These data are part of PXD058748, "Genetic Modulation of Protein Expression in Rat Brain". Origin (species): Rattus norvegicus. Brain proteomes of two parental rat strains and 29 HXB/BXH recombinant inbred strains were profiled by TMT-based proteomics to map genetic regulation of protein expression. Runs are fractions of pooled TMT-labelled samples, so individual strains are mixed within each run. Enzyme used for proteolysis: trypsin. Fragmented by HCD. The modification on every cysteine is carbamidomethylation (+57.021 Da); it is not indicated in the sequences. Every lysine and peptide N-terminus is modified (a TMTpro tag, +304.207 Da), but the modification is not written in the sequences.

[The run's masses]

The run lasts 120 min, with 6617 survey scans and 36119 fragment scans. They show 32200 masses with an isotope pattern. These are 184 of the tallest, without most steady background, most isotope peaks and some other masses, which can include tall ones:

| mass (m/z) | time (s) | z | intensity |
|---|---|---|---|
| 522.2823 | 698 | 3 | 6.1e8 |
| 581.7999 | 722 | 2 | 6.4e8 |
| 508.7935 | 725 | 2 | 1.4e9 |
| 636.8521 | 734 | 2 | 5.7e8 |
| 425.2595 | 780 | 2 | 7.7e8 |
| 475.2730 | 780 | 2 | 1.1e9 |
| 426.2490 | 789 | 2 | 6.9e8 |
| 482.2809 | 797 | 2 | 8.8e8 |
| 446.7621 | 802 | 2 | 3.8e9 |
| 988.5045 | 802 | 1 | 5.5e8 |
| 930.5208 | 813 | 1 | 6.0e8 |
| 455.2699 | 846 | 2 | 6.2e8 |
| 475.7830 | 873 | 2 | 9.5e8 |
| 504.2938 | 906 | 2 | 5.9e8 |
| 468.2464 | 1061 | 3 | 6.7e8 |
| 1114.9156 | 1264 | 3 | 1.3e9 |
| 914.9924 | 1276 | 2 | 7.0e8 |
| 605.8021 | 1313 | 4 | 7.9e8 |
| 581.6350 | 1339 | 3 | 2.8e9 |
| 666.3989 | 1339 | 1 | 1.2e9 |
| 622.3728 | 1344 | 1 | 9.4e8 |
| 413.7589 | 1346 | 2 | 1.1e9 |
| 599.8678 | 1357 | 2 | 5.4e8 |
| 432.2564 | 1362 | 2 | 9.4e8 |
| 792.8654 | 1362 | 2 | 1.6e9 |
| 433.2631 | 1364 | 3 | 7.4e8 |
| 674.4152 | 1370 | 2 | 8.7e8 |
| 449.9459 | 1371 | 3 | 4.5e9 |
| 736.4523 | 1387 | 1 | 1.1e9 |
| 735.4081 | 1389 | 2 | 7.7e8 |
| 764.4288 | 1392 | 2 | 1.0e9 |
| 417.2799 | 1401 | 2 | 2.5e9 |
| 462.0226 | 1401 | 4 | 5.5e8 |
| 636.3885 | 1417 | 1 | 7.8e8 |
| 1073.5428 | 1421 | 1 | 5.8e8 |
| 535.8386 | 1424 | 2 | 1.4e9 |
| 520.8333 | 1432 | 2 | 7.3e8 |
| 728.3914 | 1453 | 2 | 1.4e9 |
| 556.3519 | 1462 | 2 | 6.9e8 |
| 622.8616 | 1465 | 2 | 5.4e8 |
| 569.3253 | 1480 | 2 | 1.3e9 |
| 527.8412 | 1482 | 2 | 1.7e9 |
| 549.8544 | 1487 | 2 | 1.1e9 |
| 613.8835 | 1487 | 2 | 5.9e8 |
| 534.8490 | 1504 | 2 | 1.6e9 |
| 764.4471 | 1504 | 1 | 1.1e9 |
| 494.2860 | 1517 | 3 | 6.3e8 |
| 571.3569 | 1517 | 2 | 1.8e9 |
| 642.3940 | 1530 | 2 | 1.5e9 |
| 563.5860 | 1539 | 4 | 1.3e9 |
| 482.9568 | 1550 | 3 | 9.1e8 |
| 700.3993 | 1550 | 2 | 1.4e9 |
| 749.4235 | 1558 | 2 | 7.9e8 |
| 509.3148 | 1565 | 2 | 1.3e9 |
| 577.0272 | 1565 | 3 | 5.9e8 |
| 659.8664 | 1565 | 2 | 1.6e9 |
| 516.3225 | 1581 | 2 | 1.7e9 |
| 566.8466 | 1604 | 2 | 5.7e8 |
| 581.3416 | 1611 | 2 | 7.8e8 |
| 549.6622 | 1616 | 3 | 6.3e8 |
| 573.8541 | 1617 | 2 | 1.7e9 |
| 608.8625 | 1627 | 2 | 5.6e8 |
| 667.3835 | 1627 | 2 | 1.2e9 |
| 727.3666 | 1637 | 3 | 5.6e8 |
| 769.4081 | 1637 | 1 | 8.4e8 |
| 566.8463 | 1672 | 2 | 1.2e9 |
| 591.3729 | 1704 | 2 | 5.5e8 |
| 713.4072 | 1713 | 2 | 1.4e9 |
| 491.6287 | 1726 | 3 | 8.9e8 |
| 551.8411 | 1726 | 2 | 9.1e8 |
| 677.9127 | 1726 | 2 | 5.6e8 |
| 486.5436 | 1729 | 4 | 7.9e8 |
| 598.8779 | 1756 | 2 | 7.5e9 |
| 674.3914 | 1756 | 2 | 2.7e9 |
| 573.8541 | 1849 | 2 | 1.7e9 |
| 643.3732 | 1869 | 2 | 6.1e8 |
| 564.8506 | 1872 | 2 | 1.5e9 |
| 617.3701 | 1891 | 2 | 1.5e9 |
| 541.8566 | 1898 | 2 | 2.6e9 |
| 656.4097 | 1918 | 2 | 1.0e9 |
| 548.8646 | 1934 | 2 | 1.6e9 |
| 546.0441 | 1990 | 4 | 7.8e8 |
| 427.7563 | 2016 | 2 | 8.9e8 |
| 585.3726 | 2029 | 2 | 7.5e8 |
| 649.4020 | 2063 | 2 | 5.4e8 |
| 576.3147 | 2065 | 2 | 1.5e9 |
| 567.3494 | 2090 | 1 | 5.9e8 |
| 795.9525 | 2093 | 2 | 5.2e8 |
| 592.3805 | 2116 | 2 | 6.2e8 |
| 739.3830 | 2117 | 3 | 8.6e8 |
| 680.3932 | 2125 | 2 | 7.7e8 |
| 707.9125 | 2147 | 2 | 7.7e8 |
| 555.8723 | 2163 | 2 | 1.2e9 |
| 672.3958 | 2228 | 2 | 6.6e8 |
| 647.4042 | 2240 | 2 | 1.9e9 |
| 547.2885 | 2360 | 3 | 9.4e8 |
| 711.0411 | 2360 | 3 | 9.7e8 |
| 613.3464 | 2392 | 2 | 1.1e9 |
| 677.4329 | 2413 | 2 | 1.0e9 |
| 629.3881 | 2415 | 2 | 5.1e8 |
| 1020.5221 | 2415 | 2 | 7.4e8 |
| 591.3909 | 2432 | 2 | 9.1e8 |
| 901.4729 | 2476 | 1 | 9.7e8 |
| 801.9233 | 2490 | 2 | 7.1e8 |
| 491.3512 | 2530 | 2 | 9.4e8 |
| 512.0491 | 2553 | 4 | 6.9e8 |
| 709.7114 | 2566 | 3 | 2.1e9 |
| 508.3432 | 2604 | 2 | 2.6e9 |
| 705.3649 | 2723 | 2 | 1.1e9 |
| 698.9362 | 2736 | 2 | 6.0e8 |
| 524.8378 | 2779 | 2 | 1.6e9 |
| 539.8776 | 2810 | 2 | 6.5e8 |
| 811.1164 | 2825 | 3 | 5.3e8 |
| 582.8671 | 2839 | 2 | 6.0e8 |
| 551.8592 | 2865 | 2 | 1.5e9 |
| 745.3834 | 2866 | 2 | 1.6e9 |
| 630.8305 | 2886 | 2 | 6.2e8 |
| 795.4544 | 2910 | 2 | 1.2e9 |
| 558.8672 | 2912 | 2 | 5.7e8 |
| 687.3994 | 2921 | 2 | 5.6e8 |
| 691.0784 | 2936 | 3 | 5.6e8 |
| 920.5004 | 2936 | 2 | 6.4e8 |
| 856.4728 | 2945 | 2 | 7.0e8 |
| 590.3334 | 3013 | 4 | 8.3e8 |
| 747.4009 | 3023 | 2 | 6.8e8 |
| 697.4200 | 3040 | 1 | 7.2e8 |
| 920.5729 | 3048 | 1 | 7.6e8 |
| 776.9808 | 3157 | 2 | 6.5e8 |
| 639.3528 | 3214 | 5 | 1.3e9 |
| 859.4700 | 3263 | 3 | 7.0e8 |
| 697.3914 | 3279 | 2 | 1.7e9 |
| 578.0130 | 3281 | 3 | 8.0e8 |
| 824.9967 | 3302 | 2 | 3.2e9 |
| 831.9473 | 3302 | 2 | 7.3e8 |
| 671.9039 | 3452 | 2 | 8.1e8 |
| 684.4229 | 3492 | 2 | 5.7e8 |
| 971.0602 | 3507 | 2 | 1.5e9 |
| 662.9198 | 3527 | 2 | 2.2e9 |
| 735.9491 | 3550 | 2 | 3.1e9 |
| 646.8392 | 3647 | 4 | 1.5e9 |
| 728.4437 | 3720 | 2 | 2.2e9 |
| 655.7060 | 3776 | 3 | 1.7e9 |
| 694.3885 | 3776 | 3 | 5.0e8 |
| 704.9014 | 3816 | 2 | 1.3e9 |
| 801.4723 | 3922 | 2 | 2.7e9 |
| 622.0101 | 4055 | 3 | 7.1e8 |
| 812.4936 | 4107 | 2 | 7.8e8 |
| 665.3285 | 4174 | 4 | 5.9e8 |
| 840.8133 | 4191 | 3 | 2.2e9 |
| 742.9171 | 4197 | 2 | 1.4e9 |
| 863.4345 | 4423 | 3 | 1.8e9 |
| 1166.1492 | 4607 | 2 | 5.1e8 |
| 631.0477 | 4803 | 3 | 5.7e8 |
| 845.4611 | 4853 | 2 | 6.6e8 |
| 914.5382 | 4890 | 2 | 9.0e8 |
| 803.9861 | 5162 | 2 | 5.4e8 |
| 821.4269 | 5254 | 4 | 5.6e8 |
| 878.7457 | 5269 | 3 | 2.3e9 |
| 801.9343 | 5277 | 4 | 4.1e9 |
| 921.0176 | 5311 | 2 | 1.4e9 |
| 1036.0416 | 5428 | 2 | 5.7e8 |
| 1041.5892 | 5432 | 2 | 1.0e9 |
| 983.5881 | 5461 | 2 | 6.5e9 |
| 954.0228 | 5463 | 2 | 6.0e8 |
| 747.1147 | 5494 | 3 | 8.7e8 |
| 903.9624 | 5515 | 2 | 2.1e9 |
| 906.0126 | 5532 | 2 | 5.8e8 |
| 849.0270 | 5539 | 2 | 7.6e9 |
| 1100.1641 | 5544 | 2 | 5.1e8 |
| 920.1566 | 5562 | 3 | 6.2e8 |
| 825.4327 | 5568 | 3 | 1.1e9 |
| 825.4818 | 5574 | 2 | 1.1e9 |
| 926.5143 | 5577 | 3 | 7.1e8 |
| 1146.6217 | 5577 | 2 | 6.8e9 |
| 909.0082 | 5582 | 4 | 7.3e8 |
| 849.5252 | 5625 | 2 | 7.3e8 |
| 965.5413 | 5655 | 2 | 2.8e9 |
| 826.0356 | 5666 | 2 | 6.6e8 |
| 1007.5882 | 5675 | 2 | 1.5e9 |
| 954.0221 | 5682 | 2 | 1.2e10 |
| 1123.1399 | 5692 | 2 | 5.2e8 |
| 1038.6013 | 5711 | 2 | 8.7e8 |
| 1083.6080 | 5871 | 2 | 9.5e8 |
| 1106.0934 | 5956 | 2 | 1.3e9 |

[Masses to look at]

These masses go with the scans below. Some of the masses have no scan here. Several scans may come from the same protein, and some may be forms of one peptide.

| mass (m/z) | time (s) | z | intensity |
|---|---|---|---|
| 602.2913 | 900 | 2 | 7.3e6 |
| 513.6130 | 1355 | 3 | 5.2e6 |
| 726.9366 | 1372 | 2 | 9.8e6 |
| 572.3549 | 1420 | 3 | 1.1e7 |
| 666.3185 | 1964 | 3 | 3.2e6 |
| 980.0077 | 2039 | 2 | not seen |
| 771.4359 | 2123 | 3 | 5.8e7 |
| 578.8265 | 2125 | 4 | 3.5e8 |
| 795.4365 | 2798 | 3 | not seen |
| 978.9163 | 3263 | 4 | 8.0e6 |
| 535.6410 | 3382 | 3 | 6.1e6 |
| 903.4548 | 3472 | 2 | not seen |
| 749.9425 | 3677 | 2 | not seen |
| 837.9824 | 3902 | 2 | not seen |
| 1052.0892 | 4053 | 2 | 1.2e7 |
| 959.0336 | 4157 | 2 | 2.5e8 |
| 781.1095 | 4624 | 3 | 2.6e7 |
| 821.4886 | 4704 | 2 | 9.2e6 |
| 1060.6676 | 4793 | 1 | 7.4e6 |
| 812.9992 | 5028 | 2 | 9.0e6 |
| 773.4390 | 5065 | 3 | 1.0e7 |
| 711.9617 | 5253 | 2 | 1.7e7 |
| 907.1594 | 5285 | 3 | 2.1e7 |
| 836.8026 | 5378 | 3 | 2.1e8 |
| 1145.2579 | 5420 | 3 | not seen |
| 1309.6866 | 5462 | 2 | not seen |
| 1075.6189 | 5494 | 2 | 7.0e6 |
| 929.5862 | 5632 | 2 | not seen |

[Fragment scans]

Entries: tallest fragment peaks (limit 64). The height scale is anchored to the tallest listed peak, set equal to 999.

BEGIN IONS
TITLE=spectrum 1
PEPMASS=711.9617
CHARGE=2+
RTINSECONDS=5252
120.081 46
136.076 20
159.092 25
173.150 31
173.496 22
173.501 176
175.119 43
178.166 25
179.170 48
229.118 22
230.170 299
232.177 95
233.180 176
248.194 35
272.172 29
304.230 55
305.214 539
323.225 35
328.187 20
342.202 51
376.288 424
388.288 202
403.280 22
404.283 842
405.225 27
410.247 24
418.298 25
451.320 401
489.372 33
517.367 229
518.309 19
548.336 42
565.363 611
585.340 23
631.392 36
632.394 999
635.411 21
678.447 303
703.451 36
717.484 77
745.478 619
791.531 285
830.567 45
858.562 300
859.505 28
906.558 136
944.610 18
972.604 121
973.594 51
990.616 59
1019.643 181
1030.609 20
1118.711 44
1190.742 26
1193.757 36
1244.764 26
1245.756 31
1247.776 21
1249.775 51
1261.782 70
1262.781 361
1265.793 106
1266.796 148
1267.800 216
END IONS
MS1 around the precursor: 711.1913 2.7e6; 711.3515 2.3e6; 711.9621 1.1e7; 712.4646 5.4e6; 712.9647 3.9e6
Annotation: y1 451.320, y2 565.363, y3 678.447, y4 791.531, y5 906.558, y6 1019.643, b1 404.283, b2 517.367, b3 632.394, b4 745.478, b5 858.562, b6 972.604, y2-NH3 548.336, a1 376.288, a2 489.372, a4 717.484, a5 830.567, a6 944.610, precursor-NH3^2 703.451, int ID 229.118, int IDI 342.202, cleaved tag 305.214
Top candidate: VIDIINK
Est. probability: 50%
Close rivals: VLDLINK 35%
I/L variants: identical fragment masses.
Protein: Phosphoinositide phospholipase C (Plcl2, F1M324)

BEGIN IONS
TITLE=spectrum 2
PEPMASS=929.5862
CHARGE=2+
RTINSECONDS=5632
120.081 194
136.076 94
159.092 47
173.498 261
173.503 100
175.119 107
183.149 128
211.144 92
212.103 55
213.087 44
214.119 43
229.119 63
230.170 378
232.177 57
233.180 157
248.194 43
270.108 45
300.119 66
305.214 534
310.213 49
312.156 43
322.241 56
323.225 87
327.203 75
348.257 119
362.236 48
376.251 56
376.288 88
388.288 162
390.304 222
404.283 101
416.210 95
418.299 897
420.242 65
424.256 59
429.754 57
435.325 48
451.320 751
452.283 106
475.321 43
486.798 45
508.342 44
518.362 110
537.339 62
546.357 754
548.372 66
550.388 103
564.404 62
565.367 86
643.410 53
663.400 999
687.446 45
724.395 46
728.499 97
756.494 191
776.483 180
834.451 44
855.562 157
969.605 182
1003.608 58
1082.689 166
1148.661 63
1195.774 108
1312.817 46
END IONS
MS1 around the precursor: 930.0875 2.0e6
Annotation: y1 451.320, y3 663.400, y4 776.483, y6 1003.608, y9 1312.817, b1 418.299, b2 546.357, b3 643.410, b4 756.494, b5 855.562, b6 969.605, b7 1082.689, b8 1195.774, a1 390.304, a2 518.362, a4 728.499, int PI-CO 183.149, int PI 211.144, int PD 213.087, int VN 214.119, int PIV 310.213, int IVN 327.203, int PIVN 424.256, int PIVNL 537.339, cleaved tag 305.214
Top candidate: LQPIVNLLPDK
Est. probability: 99%
Protein: Regulator of MON1-CCZ1 complex (Rmc1, Q5PPI8)

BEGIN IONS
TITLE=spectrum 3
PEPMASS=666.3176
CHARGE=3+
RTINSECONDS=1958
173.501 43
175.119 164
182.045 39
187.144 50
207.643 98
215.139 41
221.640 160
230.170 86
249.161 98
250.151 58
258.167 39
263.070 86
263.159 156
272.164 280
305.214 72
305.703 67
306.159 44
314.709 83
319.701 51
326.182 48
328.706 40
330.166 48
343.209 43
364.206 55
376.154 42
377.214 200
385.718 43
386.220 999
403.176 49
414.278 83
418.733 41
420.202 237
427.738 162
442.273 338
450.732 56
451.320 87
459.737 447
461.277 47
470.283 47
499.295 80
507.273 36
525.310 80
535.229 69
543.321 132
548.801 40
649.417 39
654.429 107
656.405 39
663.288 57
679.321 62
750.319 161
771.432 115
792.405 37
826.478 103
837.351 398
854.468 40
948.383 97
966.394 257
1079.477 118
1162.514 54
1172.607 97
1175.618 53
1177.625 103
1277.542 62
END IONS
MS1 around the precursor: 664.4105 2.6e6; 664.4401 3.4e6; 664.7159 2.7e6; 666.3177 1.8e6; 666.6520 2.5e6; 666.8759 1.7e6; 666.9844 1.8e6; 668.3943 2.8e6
Annotation: y1 175.119, y2 306.159, y3 420.202, y4 535.229, y5 663.288, y6 750.319, y7 837.351, y8 966.394, y9 1079.477, b1 442.273, b1^2 221.640, b2 543.321, b2^2 272.164, b3 656.405, b3^2 328.706, b4 771.432, b4^2 386.220, b5^2 459.737, y3-NH3 403.176, y8-H2O 948.383, y10-CH4SO 1162.514, y11-CH4SO 1277.542, b2-H2O 525.310, b2-H2O^2 263.159, b3-H2O^2 319.701, b4-H2O^2 377.214, b5-CH4SO 854.468, b5-H2O^2 450.732, b6-H2O^2 507.273, a1 414.278, int TL-CO 187.144, int TL 215.139, int DM[Oxidation] 263.070, int TLD 330.166, int LDM[Oxidation] 376.154, cleaved tag 305.214
Top candidate: HTLDM[Oxidation]LESSQDNMR
Est. probability: 99%
Protein: Phosphoinositide phospholipase C (Plcl2, F1M324)
Probably mixed in: SDGDLVVPAR/2 at m/z 666.88, with y3 343.209, y6 654.429, b4 679.321, b5 792.405, y8 826.478

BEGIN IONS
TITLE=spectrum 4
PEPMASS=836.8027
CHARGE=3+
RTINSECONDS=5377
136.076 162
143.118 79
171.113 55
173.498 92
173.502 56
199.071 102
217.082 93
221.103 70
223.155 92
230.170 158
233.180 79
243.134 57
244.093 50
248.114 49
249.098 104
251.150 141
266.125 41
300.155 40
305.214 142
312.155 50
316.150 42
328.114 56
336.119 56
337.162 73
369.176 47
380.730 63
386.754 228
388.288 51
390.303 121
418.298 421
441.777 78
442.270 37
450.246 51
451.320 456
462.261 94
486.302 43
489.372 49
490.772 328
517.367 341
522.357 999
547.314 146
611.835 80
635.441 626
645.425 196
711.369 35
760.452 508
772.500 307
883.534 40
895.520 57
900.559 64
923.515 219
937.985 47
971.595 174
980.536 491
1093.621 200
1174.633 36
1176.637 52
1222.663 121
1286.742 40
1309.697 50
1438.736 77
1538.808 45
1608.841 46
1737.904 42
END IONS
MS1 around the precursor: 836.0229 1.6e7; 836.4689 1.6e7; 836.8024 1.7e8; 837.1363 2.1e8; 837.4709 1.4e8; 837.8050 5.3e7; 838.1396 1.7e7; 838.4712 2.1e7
Annotation: y1 451.320, y2 522.357, y3 635.441, y4 772.500, y4^2 386.754, y5 900.559, y6 971.595, y6^2 486.302, y9 1286.742, b1 418.298, b2 517.367, b3 645.425, b4 760.452, b5 923.515, b6 980.536, b7 1093.621, b8 1222.663, b9 1309.697, b10 1438.736, b12 1608.841, y5-NH3 883.534, y5-NH3^2 442.270, a1 390.303, a2 489.372, a5 895.520, int GL-CO 143.118, int GL 171.113, int ES-H2O 199.071, int ES 217.082, int HL-CO 223.155, int LE 243.134, int QD 244.093, int HL 251.150, int QH 266.125, int GLE 300.155, int SEV 316.150, int DYG 336.119, int AQH 337.162, int AQHL 450.246, immonium Y 136.076, cleaved tag 305.214
Top candidate: LVQDYGLESEVAQHLAK
Est. probability: 99%
Protein: Glycerol-3-phosphate dehydrogenase, mitochondrial (Gpd2, P35571)

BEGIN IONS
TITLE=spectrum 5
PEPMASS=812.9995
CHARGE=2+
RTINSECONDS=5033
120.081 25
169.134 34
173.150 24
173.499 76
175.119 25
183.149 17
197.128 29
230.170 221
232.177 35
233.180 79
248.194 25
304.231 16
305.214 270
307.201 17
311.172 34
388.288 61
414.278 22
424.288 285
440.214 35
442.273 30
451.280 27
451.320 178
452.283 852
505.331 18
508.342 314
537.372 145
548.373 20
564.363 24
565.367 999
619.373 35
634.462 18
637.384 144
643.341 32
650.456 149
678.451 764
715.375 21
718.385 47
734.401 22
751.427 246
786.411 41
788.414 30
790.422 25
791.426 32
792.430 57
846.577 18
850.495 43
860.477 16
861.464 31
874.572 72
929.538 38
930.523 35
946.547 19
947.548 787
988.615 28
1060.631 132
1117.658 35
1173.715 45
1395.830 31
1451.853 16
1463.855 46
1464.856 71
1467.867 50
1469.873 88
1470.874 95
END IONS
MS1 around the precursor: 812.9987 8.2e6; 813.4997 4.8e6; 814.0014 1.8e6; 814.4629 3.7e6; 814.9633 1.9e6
Annotation: y1 451.320, y2 508.342, y3 637.384, y4 751.427, y5 850.495, y6 947.548, y7 1060.631, y8 1173.715, b1 452.283, b2 565.367, b3 678.451, b5 874.572, b6 988.615, b7 1117.658, y3-H2O 619.373, y4-NH3 734.401, y6-H2O 929.538, y6-NH3 930.523, a1 424.288, a2 537.372, a3 650.456, a5 846.577, int PV-CO 169.134, int PV 197.128, int PVN 311.172, int PVNE 440.214, immonium F 120.081, cleaved tag 305.214
Top candidate: FLLPVNEGK
Est. probability: 99%
Protein: Ribosome maturation protein SBDS (Sbds, Q5RK30)

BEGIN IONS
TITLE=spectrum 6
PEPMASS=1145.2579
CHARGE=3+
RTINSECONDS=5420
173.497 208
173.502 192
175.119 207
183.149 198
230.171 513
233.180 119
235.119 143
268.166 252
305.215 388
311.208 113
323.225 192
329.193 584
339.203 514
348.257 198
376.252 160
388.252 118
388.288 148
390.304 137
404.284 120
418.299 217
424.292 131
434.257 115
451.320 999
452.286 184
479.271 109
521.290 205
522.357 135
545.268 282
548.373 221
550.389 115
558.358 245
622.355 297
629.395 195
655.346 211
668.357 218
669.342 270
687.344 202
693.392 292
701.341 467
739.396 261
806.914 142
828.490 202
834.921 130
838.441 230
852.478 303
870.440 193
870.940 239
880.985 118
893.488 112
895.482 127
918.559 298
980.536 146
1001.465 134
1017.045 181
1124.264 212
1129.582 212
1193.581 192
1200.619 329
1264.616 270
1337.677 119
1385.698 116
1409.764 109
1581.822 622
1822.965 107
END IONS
Annotation: y1 175.119, y3 329.193, y5 545.268, y9 1001.465, y13 1385.698, y15 1581.822, y18 1822.965, b3 622.355, b4 693.392, b9 1193.581, b10 1264.616, b11^2 701.341, b14^2 834.921, b15^2 870.440, b3-CH4SO 558.358, b4-CH4SO 629.395, b6-CH4SO 828.490, b9-CH4SO 1129.582, b10-CH4SO 1200.619, b11-CH4SO 1337.677, int PLG 268.166, int PLGA 339.203, int PLGAL 452.286, cleaved tag 305.215, b15^2 iso1 870.940
Top candidate: M[Oxidation]AVAAQEGDAHPLGALPVGTLINNVESEPGR
Est. probability: 90%
Protein: Large ribosomal subunit protein uL2m (Mrpl2, Q498T4)

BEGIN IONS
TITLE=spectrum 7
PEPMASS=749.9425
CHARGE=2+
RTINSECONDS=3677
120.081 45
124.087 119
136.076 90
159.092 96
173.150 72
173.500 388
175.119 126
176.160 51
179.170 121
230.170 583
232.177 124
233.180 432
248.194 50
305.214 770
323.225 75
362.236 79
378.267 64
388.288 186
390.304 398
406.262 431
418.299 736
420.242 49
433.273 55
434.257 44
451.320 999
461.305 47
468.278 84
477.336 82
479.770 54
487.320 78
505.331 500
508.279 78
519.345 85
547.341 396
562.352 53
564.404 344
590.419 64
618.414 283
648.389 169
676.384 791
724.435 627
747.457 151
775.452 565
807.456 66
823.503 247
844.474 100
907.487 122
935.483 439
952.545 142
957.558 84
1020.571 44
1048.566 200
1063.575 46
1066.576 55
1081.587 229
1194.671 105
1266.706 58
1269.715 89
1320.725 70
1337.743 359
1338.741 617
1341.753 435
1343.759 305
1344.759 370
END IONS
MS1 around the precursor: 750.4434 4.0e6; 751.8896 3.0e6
Annotation: y1 451.320, y2 564.404, y3 724.435, y4 823.503, y5 952.545, y6 1081.587, b1 418.299, b2 547.341, b3 676.384, b4 775.452, b5 935.483, b6 1048.566, y6-H2O 1063.575, a1 390.304, a2 519.345, a3 648.389, a4 747.457, a5 907.487, a6 1020.571, cleaved tag 305.214
Top candidate: LEEVCLK
Est. probability: 99%
Protein: Calmodulin regulated spectrin-associated protein family, member 3 (Camsap3, A0A8I6AHT4)

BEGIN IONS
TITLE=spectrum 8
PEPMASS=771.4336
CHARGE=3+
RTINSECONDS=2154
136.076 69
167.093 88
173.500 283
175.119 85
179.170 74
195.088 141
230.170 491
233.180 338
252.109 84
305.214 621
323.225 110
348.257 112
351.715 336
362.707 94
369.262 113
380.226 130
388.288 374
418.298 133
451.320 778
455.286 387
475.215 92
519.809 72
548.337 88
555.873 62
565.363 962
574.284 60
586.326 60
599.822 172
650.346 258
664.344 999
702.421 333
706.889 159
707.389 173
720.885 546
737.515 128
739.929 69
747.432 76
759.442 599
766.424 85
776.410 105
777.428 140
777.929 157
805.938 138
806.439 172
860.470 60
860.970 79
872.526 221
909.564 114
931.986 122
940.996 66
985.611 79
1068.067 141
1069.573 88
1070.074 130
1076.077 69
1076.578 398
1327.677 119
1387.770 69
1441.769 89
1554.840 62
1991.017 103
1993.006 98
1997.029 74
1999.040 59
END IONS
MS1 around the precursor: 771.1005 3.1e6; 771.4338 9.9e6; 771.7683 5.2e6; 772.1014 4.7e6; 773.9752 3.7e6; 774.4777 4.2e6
Annotation: y1 451.320, y2 565.363, y3 702.421, y3^2 351.715, y4 759.442, y4^2 380.226, y5 872.526, y6 985.611, b1 737.515, b1^2 369.262, b3 909.564, b3^2 455.286, b4^2 519.809, b5^2 599.822, b6 1327.677, b6^2 664.344, b7^2 720.885, b8^2 777.428, b9^2 805.938, y2-NH3 548.337, int GH-CO 167.093, int GH 195.088, int HN 252.109, cleaved tag 305.214, b8^2 iso1 777.929, b9^2 iso1 806.439
Top candidate: KGDECELLGHNK
Est. probability: 99%
Protein: Elongation factor Tu, mitochondrial (Tufm, P85834)

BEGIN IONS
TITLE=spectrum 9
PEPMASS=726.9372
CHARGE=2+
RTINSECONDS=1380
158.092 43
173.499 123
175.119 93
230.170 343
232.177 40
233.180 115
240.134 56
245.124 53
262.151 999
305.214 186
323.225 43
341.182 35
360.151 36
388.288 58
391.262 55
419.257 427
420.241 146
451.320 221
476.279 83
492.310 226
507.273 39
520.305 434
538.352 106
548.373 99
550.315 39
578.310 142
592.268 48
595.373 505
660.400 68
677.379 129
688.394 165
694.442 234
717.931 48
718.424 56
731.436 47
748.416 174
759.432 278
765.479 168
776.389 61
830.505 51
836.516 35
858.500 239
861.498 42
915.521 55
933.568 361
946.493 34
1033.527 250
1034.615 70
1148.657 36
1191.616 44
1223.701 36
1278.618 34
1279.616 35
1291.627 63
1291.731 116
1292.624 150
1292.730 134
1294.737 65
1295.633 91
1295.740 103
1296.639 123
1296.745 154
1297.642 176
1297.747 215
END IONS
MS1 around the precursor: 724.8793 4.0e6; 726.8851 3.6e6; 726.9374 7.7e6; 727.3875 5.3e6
Annotation: y1 451.320, y2 538.352, y3 595.373, y4 694.442, y5 765.479, y6 836.516, y7 933.568, y8 1034.615, b1 419.257, b2 520.305, b4 688.394, b5 759.432, b6 858.500, b7 915.521, a1 391.262, a2 492.310, a4 660.400, a5 731.436, a6 830.505, precursor-H2O^2 717.931, precursor-NH3^2 718.424, int PAA 240.134, int TPAA 341.182, cleaved tag 305.214
Top candidate: NTPAAVGSK
Est. probability: 99%
Protein: Testin (Tes, Q2LAP6)

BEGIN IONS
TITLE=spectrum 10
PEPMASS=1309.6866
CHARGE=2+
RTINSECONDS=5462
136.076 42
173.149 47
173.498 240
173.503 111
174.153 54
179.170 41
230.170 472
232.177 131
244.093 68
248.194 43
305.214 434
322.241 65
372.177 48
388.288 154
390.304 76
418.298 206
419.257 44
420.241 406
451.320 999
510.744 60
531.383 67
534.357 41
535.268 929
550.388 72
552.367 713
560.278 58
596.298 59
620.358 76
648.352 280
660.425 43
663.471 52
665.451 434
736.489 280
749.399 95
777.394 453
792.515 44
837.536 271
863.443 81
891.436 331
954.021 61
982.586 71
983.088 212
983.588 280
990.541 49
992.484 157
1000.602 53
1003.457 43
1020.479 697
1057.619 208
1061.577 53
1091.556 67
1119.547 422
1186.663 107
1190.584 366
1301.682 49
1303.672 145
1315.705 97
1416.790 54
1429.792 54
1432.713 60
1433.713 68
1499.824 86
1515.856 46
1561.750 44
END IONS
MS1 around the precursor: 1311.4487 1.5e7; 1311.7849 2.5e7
Annotation: y1 451.320, y2 552.367, y3 665.451, y4 736.489, y5 837.536, y6 1000.602, y7 1057.619, y8 1186.663, y9 1315.705, y11 1499.824, b1 420.241, b2 535.268, b3 648.352, b4 777.394, b5 891.436, b6 1020.479, b7 1119.547, b8 1190.584, b9 1303.672, b10 1432.713, b11 1561.750, y2-H2O 534.357, y6-H2O 982.586, y17-NH3^2 1091.556, b6-NH3 1003.457, a3 620.358, a4 749.399, a5 863.443, a6 992.484, int EN 244.093, int LEE 372.177, immonium Y 136.076, cleaved tag 305.214, b10 iso1 1433.713
Top candidate: DDLENEVALEEGYTALTK
Est. probability: 99%
Protein: Proenkephalin-B (Pdyn, P06300)

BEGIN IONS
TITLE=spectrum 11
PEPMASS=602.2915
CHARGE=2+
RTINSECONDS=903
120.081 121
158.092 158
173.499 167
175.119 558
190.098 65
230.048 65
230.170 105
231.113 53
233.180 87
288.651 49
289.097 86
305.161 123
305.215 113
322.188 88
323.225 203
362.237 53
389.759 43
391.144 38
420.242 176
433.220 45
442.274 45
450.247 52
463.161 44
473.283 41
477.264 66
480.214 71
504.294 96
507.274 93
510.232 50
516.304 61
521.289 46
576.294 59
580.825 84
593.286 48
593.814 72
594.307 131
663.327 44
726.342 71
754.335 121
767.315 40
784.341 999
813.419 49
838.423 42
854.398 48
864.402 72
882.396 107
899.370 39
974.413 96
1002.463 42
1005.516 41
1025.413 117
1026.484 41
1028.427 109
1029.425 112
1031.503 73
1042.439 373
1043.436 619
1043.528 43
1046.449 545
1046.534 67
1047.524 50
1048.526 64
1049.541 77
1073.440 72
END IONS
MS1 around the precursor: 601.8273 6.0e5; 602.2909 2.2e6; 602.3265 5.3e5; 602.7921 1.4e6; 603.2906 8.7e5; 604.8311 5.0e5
Annotation: y1 175.119, y2 322.188, y3 450.247, y6 784.341, b1 420.242, b2 507.274, b3 594.307, b4 754.335, b5 882.396, y1-NH3 158.092, y2-NH3 305.161, y3-NH3 433.220, y6-NH3 767.315, b3-H2O 576.294, a4 726.342, a5 854.398, precursor-H2O^2 593.286, int SSCQ 463.161, immonium F 120.081, cleaved tag 305.215
Top candidate: DSSCQFR
Est. probability: 99%
Protein: Calmodulin regulated spectrin-associated protein family, member 3 (Camsap3, A0A8I6AHT4)

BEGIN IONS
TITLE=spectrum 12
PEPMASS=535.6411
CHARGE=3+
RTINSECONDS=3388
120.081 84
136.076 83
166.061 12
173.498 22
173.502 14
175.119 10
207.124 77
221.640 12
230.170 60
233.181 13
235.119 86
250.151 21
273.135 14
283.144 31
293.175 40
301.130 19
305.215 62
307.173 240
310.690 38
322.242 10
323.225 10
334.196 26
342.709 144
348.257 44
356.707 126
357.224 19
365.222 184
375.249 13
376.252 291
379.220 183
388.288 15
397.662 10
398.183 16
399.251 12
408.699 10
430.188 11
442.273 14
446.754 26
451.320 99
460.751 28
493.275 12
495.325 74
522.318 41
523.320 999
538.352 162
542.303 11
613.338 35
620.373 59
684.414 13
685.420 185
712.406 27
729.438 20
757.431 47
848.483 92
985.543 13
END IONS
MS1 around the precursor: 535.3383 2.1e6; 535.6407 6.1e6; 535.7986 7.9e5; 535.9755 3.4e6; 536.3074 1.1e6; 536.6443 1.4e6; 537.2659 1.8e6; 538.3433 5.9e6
Annotation: y1 451.320, y2 538.352, y3 685.420, y4 848.483, y5 985.543, y5^2 493.275, b1 376.252, b2 523.320, b3 620.373, b4 757.431, b4^2 379.220, b5^2 460.751, a1 348.257, a2 495.325, a4 729.438, int PH-CO 207.124, int PH 235.119, int HY-CO 273.135, int HY 301.130, int PHY 398.183, immonium F 120.081, immonium Y 136.076, cleaved tag 305.215
Top candidate: AFPHYFSK
Est. probability: 99%
Protein: Cytochrome b-c1 complex subunit 8 (Uqcrq, Q7TQ16)

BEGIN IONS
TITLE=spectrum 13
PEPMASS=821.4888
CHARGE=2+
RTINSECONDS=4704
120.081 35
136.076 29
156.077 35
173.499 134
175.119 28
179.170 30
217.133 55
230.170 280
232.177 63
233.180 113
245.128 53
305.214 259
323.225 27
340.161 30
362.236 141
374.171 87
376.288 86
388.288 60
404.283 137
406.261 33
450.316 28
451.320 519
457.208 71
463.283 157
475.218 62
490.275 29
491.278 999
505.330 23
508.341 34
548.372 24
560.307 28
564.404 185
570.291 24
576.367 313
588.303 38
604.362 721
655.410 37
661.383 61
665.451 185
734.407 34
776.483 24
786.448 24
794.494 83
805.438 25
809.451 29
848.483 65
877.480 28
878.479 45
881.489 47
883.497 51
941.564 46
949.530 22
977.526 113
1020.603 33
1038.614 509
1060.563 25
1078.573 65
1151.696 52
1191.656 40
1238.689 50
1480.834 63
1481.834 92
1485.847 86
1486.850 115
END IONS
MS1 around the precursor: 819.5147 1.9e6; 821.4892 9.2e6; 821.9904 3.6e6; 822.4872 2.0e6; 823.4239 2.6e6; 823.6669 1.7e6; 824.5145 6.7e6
Annotation: y1 451.320, y2 564.404, y3 665.451, y4 794.494, y5 941.564, y6 1038.614, y7 1151.696, b1 362.236, b2 491.278, b3 604.362, b5 848.483, b6 977.526, b7 1078.573, b8 1191.656, y4-H2O 776.483, y6-H2O 1020.603, b7-H2O 1060.563, a2 463.283, a3 576.367, a6 949.530, int PF-CO 217.133, int PF 245.128, int PFE 374.171, int PFET 475.218, int PFETL 588.303, immonium F 120.081, cleaved tag 305.214
Top candidate: GEIPFETLK
Est. probability: 99%
Protein: Ribonuclease L (2',5'-oligoisoadenylate synthetase-dependent) (Rnasel, A6ICV9)

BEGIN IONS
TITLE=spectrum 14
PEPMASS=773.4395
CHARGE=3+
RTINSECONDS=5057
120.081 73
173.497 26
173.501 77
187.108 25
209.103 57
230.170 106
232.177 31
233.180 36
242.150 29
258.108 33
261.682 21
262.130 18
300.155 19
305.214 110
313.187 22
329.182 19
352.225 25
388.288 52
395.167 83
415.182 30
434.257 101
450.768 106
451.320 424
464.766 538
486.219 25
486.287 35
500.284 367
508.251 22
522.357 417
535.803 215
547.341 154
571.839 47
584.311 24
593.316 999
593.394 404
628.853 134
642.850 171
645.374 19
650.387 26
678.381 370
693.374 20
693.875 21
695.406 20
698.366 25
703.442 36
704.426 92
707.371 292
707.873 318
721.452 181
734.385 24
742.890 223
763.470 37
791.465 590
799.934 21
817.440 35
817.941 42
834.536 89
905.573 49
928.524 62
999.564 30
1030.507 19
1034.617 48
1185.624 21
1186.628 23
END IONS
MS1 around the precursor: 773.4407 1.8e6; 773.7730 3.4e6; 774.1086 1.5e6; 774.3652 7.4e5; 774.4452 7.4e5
Annotation: y1 451.320, y2 522.357, y2^2 261.682, y3 593.394, y4 721.452, y5 834.536, y6 905.573, y7 1034.617, b1 434.257, b2 547.341, b3 678.381, b4 791.465, b5 928.524, b5^2 464.766, b6 999.564, b6^2 500.284, b7^2 535.803, b8 1185.624, b8^2 593.316, b9^2 642.850, b10^2 707.371, b11^2 742.890, y4-H2O 703.442, y4-NH3 704.426, b8-H2O^2 584.311, b10-H2O^2 698.366, a3 650.387, a4 763.470, int HA 209.103, int LQ 242.150, int AAD 258.108, int VEA 300.155, int ALQ 313.187, int HAAD 395.167, int ADVE 415.182, cleaved tag 305.214, b10^2 iso1 707.873, b8 iso1 1186.628
Top candidate: ELMLHAADVEALQAAK
Est. probability: 99%
Protein: Nucleoprotein TPR (Tpr, F1MA98)

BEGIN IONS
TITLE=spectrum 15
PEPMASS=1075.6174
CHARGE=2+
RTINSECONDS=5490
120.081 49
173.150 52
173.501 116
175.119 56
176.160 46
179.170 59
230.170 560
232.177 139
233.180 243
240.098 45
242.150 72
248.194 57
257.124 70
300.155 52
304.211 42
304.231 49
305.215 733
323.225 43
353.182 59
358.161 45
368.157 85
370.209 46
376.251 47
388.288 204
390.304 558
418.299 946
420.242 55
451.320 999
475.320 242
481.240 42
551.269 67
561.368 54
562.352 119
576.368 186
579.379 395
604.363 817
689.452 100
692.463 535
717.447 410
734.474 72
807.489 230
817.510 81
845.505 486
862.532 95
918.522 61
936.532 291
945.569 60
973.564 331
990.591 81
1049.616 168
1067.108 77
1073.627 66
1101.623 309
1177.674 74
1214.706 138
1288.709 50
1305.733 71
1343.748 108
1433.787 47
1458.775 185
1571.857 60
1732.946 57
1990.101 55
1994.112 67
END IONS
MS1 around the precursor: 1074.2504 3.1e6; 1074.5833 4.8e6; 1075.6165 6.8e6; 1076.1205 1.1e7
Annotation: y1 451.320, y2 579.379, y3 692.463, y4 807.489, y5 936.532, y6 1049.616, y7 1177.674, y8 1305.733, y9 1433.787, y12 1732.946, b1 418.299, b2 475.320, b3 604.363, b4 717.447, b5 845.505, b6 973.564, b7 1101.623, b8 1214.706, b9 1343.748, b10 1458.775, b11 1571.857, y2-H2O 561.368, y2-NH3 562.352, y5-H2O 918.522, y8-NH3 1288.709, a1 390.304, a3 576.368, a4 689.452, a5 817.510, a6 945.569, a7 1073.627, precursor-NH3^2 1067.108, int LQ 242.150, int QQ 257.124, int GEL 300.155, int IED 358.161, int LQQ 370.209, cleaved tag 305.215
Top candidate: IGELQQQIEDLQK
Est. probability: 99%
Protein: Hook microtubule-tethering protein 1 (Hook1, A0ABK0LH30)

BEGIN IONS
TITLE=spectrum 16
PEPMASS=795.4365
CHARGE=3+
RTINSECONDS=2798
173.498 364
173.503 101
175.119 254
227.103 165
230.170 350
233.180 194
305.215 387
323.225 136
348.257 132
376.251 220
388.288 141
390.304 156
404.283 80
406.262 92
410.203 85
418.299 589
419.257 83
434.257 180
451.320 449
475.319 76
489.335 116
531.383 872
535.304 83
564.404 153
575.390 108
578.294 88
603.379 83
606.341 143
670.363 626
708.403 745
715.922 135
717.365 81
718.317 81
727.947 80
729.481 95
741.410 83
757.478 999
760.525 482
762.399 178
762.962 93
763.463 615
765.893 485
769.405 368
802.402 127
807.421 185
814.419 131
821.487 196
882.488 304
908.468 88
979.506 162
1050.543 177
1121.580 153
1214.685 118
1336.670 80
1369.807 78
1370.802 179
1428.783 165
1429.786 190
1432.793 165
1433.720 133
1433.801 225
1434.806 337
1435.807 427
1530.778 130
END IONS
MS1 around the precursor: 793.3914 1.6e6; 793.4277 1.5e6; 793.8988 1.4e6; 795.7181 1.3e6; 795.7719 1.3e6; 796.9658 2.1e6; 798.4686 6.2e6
Annotation: y1 175.119, y6 670.363, y7 807.421, y8 908.468, y9 979.506, y10 1050.543, y11 1121.580, y13 1336.670, y14 1433.720, y14^2 717.365, y15 1530.778, y15^2 765.893, y16^2 814.419, b1 418.299, b2 531.383, b4 757.478, a1 390.304, a4 729.481, int PPSQ 410.203, int PPPSQA 578.294, cleaved tag 305.215
Top candidate: LLPEPPPSQAAATHPVQNGR
Est. probability: 99%
Protein: RELT-like protein 2 (Rell2, Q5FVJ4)

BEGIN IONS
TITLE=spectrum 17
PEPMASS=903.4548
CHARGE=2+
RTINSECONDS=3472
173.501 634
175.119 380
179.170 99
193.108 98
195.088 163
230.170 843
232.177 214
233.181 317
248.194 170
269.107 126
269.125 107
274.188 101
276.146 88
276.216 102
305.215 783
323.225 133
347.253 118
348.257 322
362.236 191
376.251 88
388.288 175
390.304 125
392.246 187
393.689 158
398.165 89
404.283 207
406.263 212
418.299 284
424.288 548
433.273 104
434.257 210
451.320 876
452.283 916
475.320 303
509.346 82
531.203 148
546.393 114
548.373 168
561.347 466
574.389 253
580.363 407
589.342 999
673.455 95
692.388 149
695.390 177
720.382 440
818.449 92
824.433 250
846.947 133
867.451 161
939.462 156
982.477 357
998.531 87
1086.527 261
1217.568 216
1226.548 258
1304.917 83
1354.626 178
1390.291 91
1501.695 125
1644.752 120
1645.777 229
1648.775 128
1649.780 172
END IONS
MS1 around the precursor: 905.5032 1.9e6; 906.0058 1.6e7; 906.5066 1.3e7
Annotation: y1 451.320, y2 580.363, y3 695.390, y4 824.433, y5 939.462, y6 1086.527, y7 1217.568, y8 1354.626, b1 452.283, b2 589.342, b3 720.382, b4 867.451, b5 982.477, b7 1226.548, a1 424.288, a2 561.347, a3 692.388, int HM 269.107, int HMFD 531.203, cleaved tag 305.215
Top candidate: FHMFDEDEK
Est. probability: 99%
Protein: Glycerol-3-phosphate dehydrogenase, mitochondrial (Gpd2, P35571)

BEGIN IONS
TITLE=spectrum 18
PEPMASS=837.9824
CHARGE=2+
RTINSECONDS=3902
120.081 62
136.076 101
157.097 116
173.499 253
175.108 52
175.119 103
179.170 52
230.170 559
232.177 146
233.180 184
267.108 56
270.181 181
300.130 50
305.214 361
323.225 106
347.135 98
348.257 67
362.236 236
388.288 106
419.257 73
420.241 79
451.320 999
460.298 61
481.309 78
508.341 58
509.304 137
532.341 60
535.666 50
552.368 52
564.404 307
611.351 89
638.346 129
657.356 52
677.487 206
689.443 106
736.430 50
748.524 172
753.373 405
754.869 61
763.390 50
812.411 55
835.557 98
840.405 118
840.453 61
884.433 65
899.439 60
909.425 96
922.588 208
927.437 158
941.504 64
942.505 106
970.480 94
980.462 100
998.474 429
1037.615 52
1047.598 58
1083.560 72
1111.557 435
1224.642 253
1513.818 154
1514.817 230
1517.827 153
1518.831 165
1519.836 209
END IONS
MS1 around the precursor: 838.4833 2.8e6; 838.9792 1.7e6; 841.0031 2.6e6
Annotation: y1 451.320, y2 564.404, y3 677.487, y4 748.524, y5 835.557, y6 922.588, y7 1037.615, b1 362.236, b2 509.304, b3 638.346, b4 753.373, b5 840.405, b6 927.437, b7 998.474, b8 1111.557, b9 1224.642, b6-H2O 909.425, b7-H2O 980.462, a2 481.309, a5 812.411, a6 899.439, a7 970.480, a8 1083.560, immonium F 120.081, cleaved tag 305.214
Top candidate: GFEDSSALLK
Est. probability: 99%
Protein: Deoxyhypusine hydroxylase (Dohh, Q5PPJ4)

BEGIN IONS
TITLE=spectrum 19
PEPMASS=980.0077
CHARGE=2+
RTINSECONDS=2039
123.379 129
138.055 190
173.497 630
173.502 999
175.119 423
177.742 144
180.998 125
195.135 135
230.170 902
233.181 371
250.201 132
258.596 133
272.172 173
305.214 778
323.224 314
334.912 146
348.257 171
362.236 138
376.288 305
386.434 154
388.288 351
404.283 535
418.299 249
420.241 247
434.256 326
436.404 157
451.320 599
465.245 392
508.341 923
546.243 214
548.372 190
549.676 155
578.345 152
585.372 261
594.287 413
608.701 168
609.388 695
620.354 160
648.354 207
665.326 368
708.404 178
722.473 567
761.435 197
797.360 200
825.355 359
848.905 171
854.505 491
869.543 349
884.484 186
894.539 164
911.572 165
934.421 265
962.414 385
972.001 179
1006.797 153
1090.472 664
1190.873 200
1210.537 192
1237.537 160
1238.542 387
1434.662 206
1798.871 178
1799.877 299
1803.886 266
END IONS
Annotation: y1 451.320, y2 508.341, y3 609.388, y4 722.473, y5 869.543, b1 465.245, b2 594.287, b3 665.326, b4 825.355, b5 962.414, b6 1090.472, b7 1237.537, a4 797.360, a5 934.421, cleaved tag 305.214
Top candidate: CEACHQFITGK
Est. probability: 99%
Protein: Actin-binding LIM protein 1 (Ablim1, A0A8I5Y6A1)

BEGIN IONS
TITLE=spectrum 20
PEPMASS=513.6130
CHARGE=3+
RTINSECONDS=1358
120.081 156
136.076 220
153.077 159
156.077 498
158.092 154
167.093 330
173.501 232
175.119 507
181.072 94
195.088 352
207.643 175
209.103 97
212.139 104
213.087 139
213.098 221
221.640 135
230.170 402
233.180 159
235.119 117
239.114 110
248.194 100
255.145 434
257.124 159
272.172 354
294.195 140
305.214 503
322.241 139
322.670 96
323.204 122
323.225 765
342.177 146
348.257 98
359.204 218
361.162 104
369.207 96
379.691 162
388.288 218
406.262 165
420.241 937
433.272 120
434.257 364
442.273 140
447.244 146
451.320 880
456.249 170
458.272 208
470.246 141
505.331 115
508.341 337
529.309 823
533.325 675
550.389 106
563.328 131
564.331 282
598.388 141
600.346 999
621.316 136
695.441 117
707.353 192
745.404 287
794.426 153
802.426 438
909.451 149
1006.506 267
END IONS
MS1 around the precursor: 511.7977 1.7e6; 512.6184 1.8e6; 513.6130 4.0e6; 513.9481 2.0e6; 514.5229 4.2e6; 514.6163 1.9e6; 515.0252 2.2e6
Annotation: y1 175.119, y2 272.172, y3 359.204, y4 458.272, y5 529.309, y6 600.346, y7^2 369.207, y8 794.426, y9 909.451, y10 1006.506, b1 420.241, b2 533.325, b4 745.404, b5 802.426, b6^2 470.246, y1-NH3 158.092, y2-NH3 255.145, y3-NH3 342.177, a2 505.331, int GH-CO 167.093, int GH 195.088, int HA 209.103, int PD 213.087, cleaved tag 305.214
Top candidate: DLPDGHAAVSPR
Est. probability: 99%
Protein: Calmodulin regulated spectrin-associated protein family, member 3 (Camsap3, A0A8I6AHT4)

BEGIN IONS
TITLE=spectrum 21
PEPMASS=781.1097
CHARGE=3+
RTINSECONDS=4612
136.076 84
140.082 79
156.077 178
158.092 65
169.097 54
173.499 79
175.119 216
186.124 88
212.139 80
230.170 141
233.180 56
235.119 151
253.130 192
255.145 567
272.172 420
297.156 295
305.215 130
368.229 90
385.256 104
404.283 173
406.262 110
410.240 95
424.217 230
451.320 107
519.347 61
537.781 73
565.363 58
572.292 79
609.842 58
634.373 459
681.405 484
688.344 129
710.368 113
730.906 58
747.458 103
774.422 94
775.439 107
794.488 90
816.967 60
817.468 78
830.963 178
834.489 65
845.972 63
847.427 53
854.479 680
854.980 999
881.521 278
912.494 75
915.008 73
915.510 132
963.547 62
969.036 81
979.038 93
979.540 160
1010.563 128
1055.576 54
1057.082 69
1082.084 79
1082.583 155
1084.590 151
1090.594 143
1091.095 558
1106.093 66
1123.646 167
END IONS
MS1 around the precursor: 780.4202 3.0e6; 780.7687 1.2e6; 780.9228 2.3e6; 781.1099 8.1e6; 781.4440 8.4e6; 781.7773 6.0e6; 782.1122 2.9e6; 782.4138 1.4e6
Annotation: y1 175.119, y2 272.172, y3 385.256, y6 681.405, y7 794.488, y8 881.521, y9 1010.563, y10 1123.646, y15^2 854.479, b1 406.262, b2 519.347, b3 634.373, b4 747.458, b5 834.489, b8^2 609.842, b10^2 730.906, b11^2 774.422, b12^2 830.963, b14^2 915.008, b15^2 979.038, y1-NH3 158.092, y2-NH3 255.145, y3-NH3 368.229, y15-NH3^2 845.972, precursor-NH3^3 775.439, int PA 169.097, int PAQ 297.156, int LPAQ 410.240, cleaved tag 305.215, y15^2 iso1 854.980, b14^2 iso1 915.510, b15^2 iso1 979.540
Top candidate: TLDISNNRLESLPAQLPR
Est. probability: 99%
Protein: Oligodendrocyte-myelin glycoprotein (Omg, F7EYB9)

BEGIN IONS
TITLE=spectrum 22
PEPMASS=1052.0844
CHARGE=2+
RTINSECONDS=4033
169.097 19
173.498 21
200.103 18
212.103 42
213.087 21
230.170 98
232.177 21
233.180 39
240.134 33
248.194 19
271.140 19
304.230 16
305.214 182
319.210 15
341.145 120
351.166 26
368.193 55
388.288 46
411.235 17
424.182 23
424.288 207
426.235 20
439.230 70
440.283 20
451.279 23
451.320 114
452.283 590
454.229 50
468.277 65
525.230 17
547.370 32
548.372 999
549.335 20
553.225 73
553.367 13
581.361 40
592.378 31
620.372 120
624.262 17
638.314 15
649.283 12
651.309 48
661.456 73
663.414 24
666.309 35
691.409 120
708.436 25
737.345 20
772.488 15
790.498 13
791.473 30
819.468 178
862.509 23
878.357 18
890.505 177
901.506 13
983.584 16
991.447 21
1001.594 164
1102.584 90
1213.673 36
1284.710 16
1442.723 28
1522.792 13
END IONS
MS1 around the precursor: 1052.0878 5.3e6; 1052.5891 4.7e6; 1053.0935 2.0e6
Annotation: y1 451.320, y2 548.372, y3 661.456, y4 790.498, y6 1001.594, y8 1213.673, y9 1284.710, b1 452.283, b2 549.335, b3 620.372, b4 691.409, b5 819.468, b6 890.505, b8 1102.584, b11 1442.723, y4-H2O 772.488, y6-H2O 983.584, a1 424.288, a3 592.378, a4 663.414, a5 791.473, a6 862.509, int PA 169.097, int AQ 200.103, int PN 212.103, int PD 213.087, int PAA 240.134, int AAQ 271.140, int PNE 341.145, int PAAQ 368.193, int PDPN 424.182, int PAAQA 439.230, int PNEI 454.229, int PDPNE 553.225, int PDPNEI 666.309, cleaved tag 305.214
Top candidate: FPAAQAPDPNEIPK
Est. probability: 90%
Protein: Actin-binding LIM protein 1 (Ablim1, A0A8I5Y6A1)

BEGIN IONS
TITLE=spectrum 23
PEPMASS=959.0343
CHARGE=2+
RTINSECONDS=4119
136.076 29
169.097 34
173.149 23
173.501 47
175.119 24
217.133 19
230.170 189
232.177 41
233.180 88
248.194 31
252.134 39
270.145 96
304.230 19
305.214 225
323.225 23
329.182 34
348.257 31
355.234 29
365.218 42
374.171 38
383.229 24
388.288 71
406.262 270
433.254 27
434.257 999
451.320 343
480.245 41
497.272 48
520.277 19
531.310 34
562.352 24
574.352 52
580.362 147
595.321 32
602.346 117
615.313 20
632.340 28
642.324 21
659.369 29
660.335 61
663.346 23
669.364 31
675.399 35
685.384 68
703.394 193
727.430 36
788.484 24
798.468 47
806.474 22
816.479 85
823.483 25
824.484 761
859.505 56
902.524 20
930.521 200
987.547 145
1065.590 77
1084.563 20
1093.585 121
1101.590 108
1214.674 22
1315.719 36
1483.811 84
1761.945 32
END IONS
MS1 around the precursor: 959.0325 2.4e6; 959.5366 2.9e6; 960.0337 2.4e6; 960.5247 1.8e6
Annotation: y1 451.320, y2 580.362, y3 727.430, y4 824.484, y5 987.547, y6 1101.590, y7 1214.674, y8 1315.719, y10 1483.811, b1 434.257, b2 531.310, b3 602.346, b4 703.394, b5 816.479, b6 930.521, b7 1093.585, y2-H2O 562.352, y4-H2O 806.474, y6-NH3 1084.563, b4-H2O 685.384, b5-H2O 798.468, a1 406.262, a3 574.352, a4 675.399, a5 788.484, a6 902.524, a7 1065.590, int PA 169.097, int PAT-H2O 252.134, int PAT 270.145, int TIN 329.182, int PFE 374.171, int PATI 383.229, int PATIN 497.272, int PATINY 660.335, immonium Y 136.076, cleaved tag 305.214
Top candidate: EPATINYPFEK
Est. probability: 99%
Protein: NADH dehydrogenase [ubiquinone] iron-sulfur protein 8, mitochondrial (Ndufs8, A0A8I6AL00)

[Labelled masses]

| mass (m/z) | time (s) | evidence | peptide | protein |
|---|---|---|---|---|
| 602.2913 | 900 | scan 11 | DSSCQFR | Camsap3 |
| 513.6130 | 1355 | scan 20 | DLPDGHAAVSPR | Camsap3 |
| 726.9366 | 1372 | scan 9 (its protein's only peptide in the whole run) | NTPAAVGSK | Tes (rests on one peptide) |
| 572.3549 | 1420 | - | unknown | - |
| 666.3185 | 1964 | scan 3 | HTLDM[Oxidation]LESSQDNMR | Plcl2 |
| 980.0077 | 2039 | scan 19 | CEACHQFITGK | Ablim1 |
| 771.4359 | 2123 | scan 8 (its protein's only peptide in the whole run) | KGDECELLGHNK | Tufm (rests on one peptide) |
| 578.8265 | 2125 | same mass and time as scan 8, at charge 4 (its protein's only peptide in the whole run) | KGDECELLGHNK | Tufm (rests on one peptide) |
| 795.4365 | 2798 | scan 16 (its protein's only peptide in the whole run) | LLPEPPPSQAAATHPVQNGR | Rell2 (rests on one peptide) |
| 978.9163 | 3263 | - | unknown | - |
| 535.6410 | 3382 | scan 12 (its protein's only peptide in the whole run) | AFPHYFSK | Uqcrq (rests on one peptide) |
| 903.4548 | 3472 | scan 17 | FHMFDEDEK | Gpd2 |
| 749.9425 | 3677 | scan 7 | LEEVCLK | Camsap3 |
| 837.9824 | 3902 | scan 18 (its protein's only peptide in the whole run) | GFEDSSALLK | Dohh (rests on one peptide) |
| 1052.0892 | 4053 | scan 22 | FPAAQAPDPNEIPK | Ablim1 |
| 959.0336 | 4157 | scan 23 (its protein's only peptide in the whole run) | EPATINYPFEK | Ndufs8 (rests on one peptide) |
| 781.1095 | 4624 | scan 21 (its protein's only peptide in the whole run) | TLDISNNRLESLPAQLPR | Omg (rests on one peptide) |
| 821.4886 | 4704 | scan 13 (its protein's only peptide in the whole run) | GEIPFETLK | Rnasel (rests on one peptide) |
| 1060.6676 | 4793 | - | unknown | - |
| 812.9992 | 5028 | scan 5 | FLLPVNEGK | Sbds |
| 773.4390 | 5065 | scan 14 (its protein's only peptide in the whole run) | ELMLHAADVEALQAAK | Tpr (rests on one peptide) |
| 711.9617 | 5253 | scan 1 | VIDIINK (I or L uncertain) | Plcl2 |
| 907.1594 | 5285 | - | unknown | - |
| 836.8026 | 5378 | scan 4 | LVQDYGLESEVAQHLAK | Gpd2 |
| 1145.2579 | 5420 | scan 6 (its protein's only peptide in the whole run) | M[Oxidation]AVAAQEGDAHPLGALPVGTLINNVESEPGR | Mrpl2 (rests on one peptide) |
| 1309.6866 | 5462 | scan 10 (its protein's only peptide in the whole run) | DDLENEVALEEGYTALTK | Pdyn (rests on one peptide) |
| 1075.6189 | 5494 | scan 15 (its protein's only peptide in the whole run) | IGELQQQIEDLQK | Hook1 (rests on one peptide) |
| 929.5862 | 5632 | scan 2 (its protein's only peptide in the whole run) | LQPIVNLLPDK | Rmc1 (rests on one peptide) |

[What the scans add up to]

- Scans 1 and 3: 2 peptides of Phosphoinositide phospholipase C (Plcl2, F1M324). These scans cover residues 256-269 and 500-506 of its 1128 residues.
- Scans 4 and 17: 2 peptides of Glycerol-3-phosphate dehydrogenase, mitochondrial (Gpd2, P35571). These scans cover residues 483-499 and 632-640 of its 727 residues.
- Scans 7, 11 and 20: 3 peptides of Calmodulin regulated spectrin-associated protein family, member 3 (Camsap3, A0A8I6AHT4). These scans cover residues 279-285, 353-364 and 1196-1202 of its 1281 residues.
- Scans 19 and 22: 2 peptides of Actin-binding LIM protein 1 (Ablim1, A0A8I5Y6A1). These scans cover residues 312-322 and 661-674 of its 889 residues.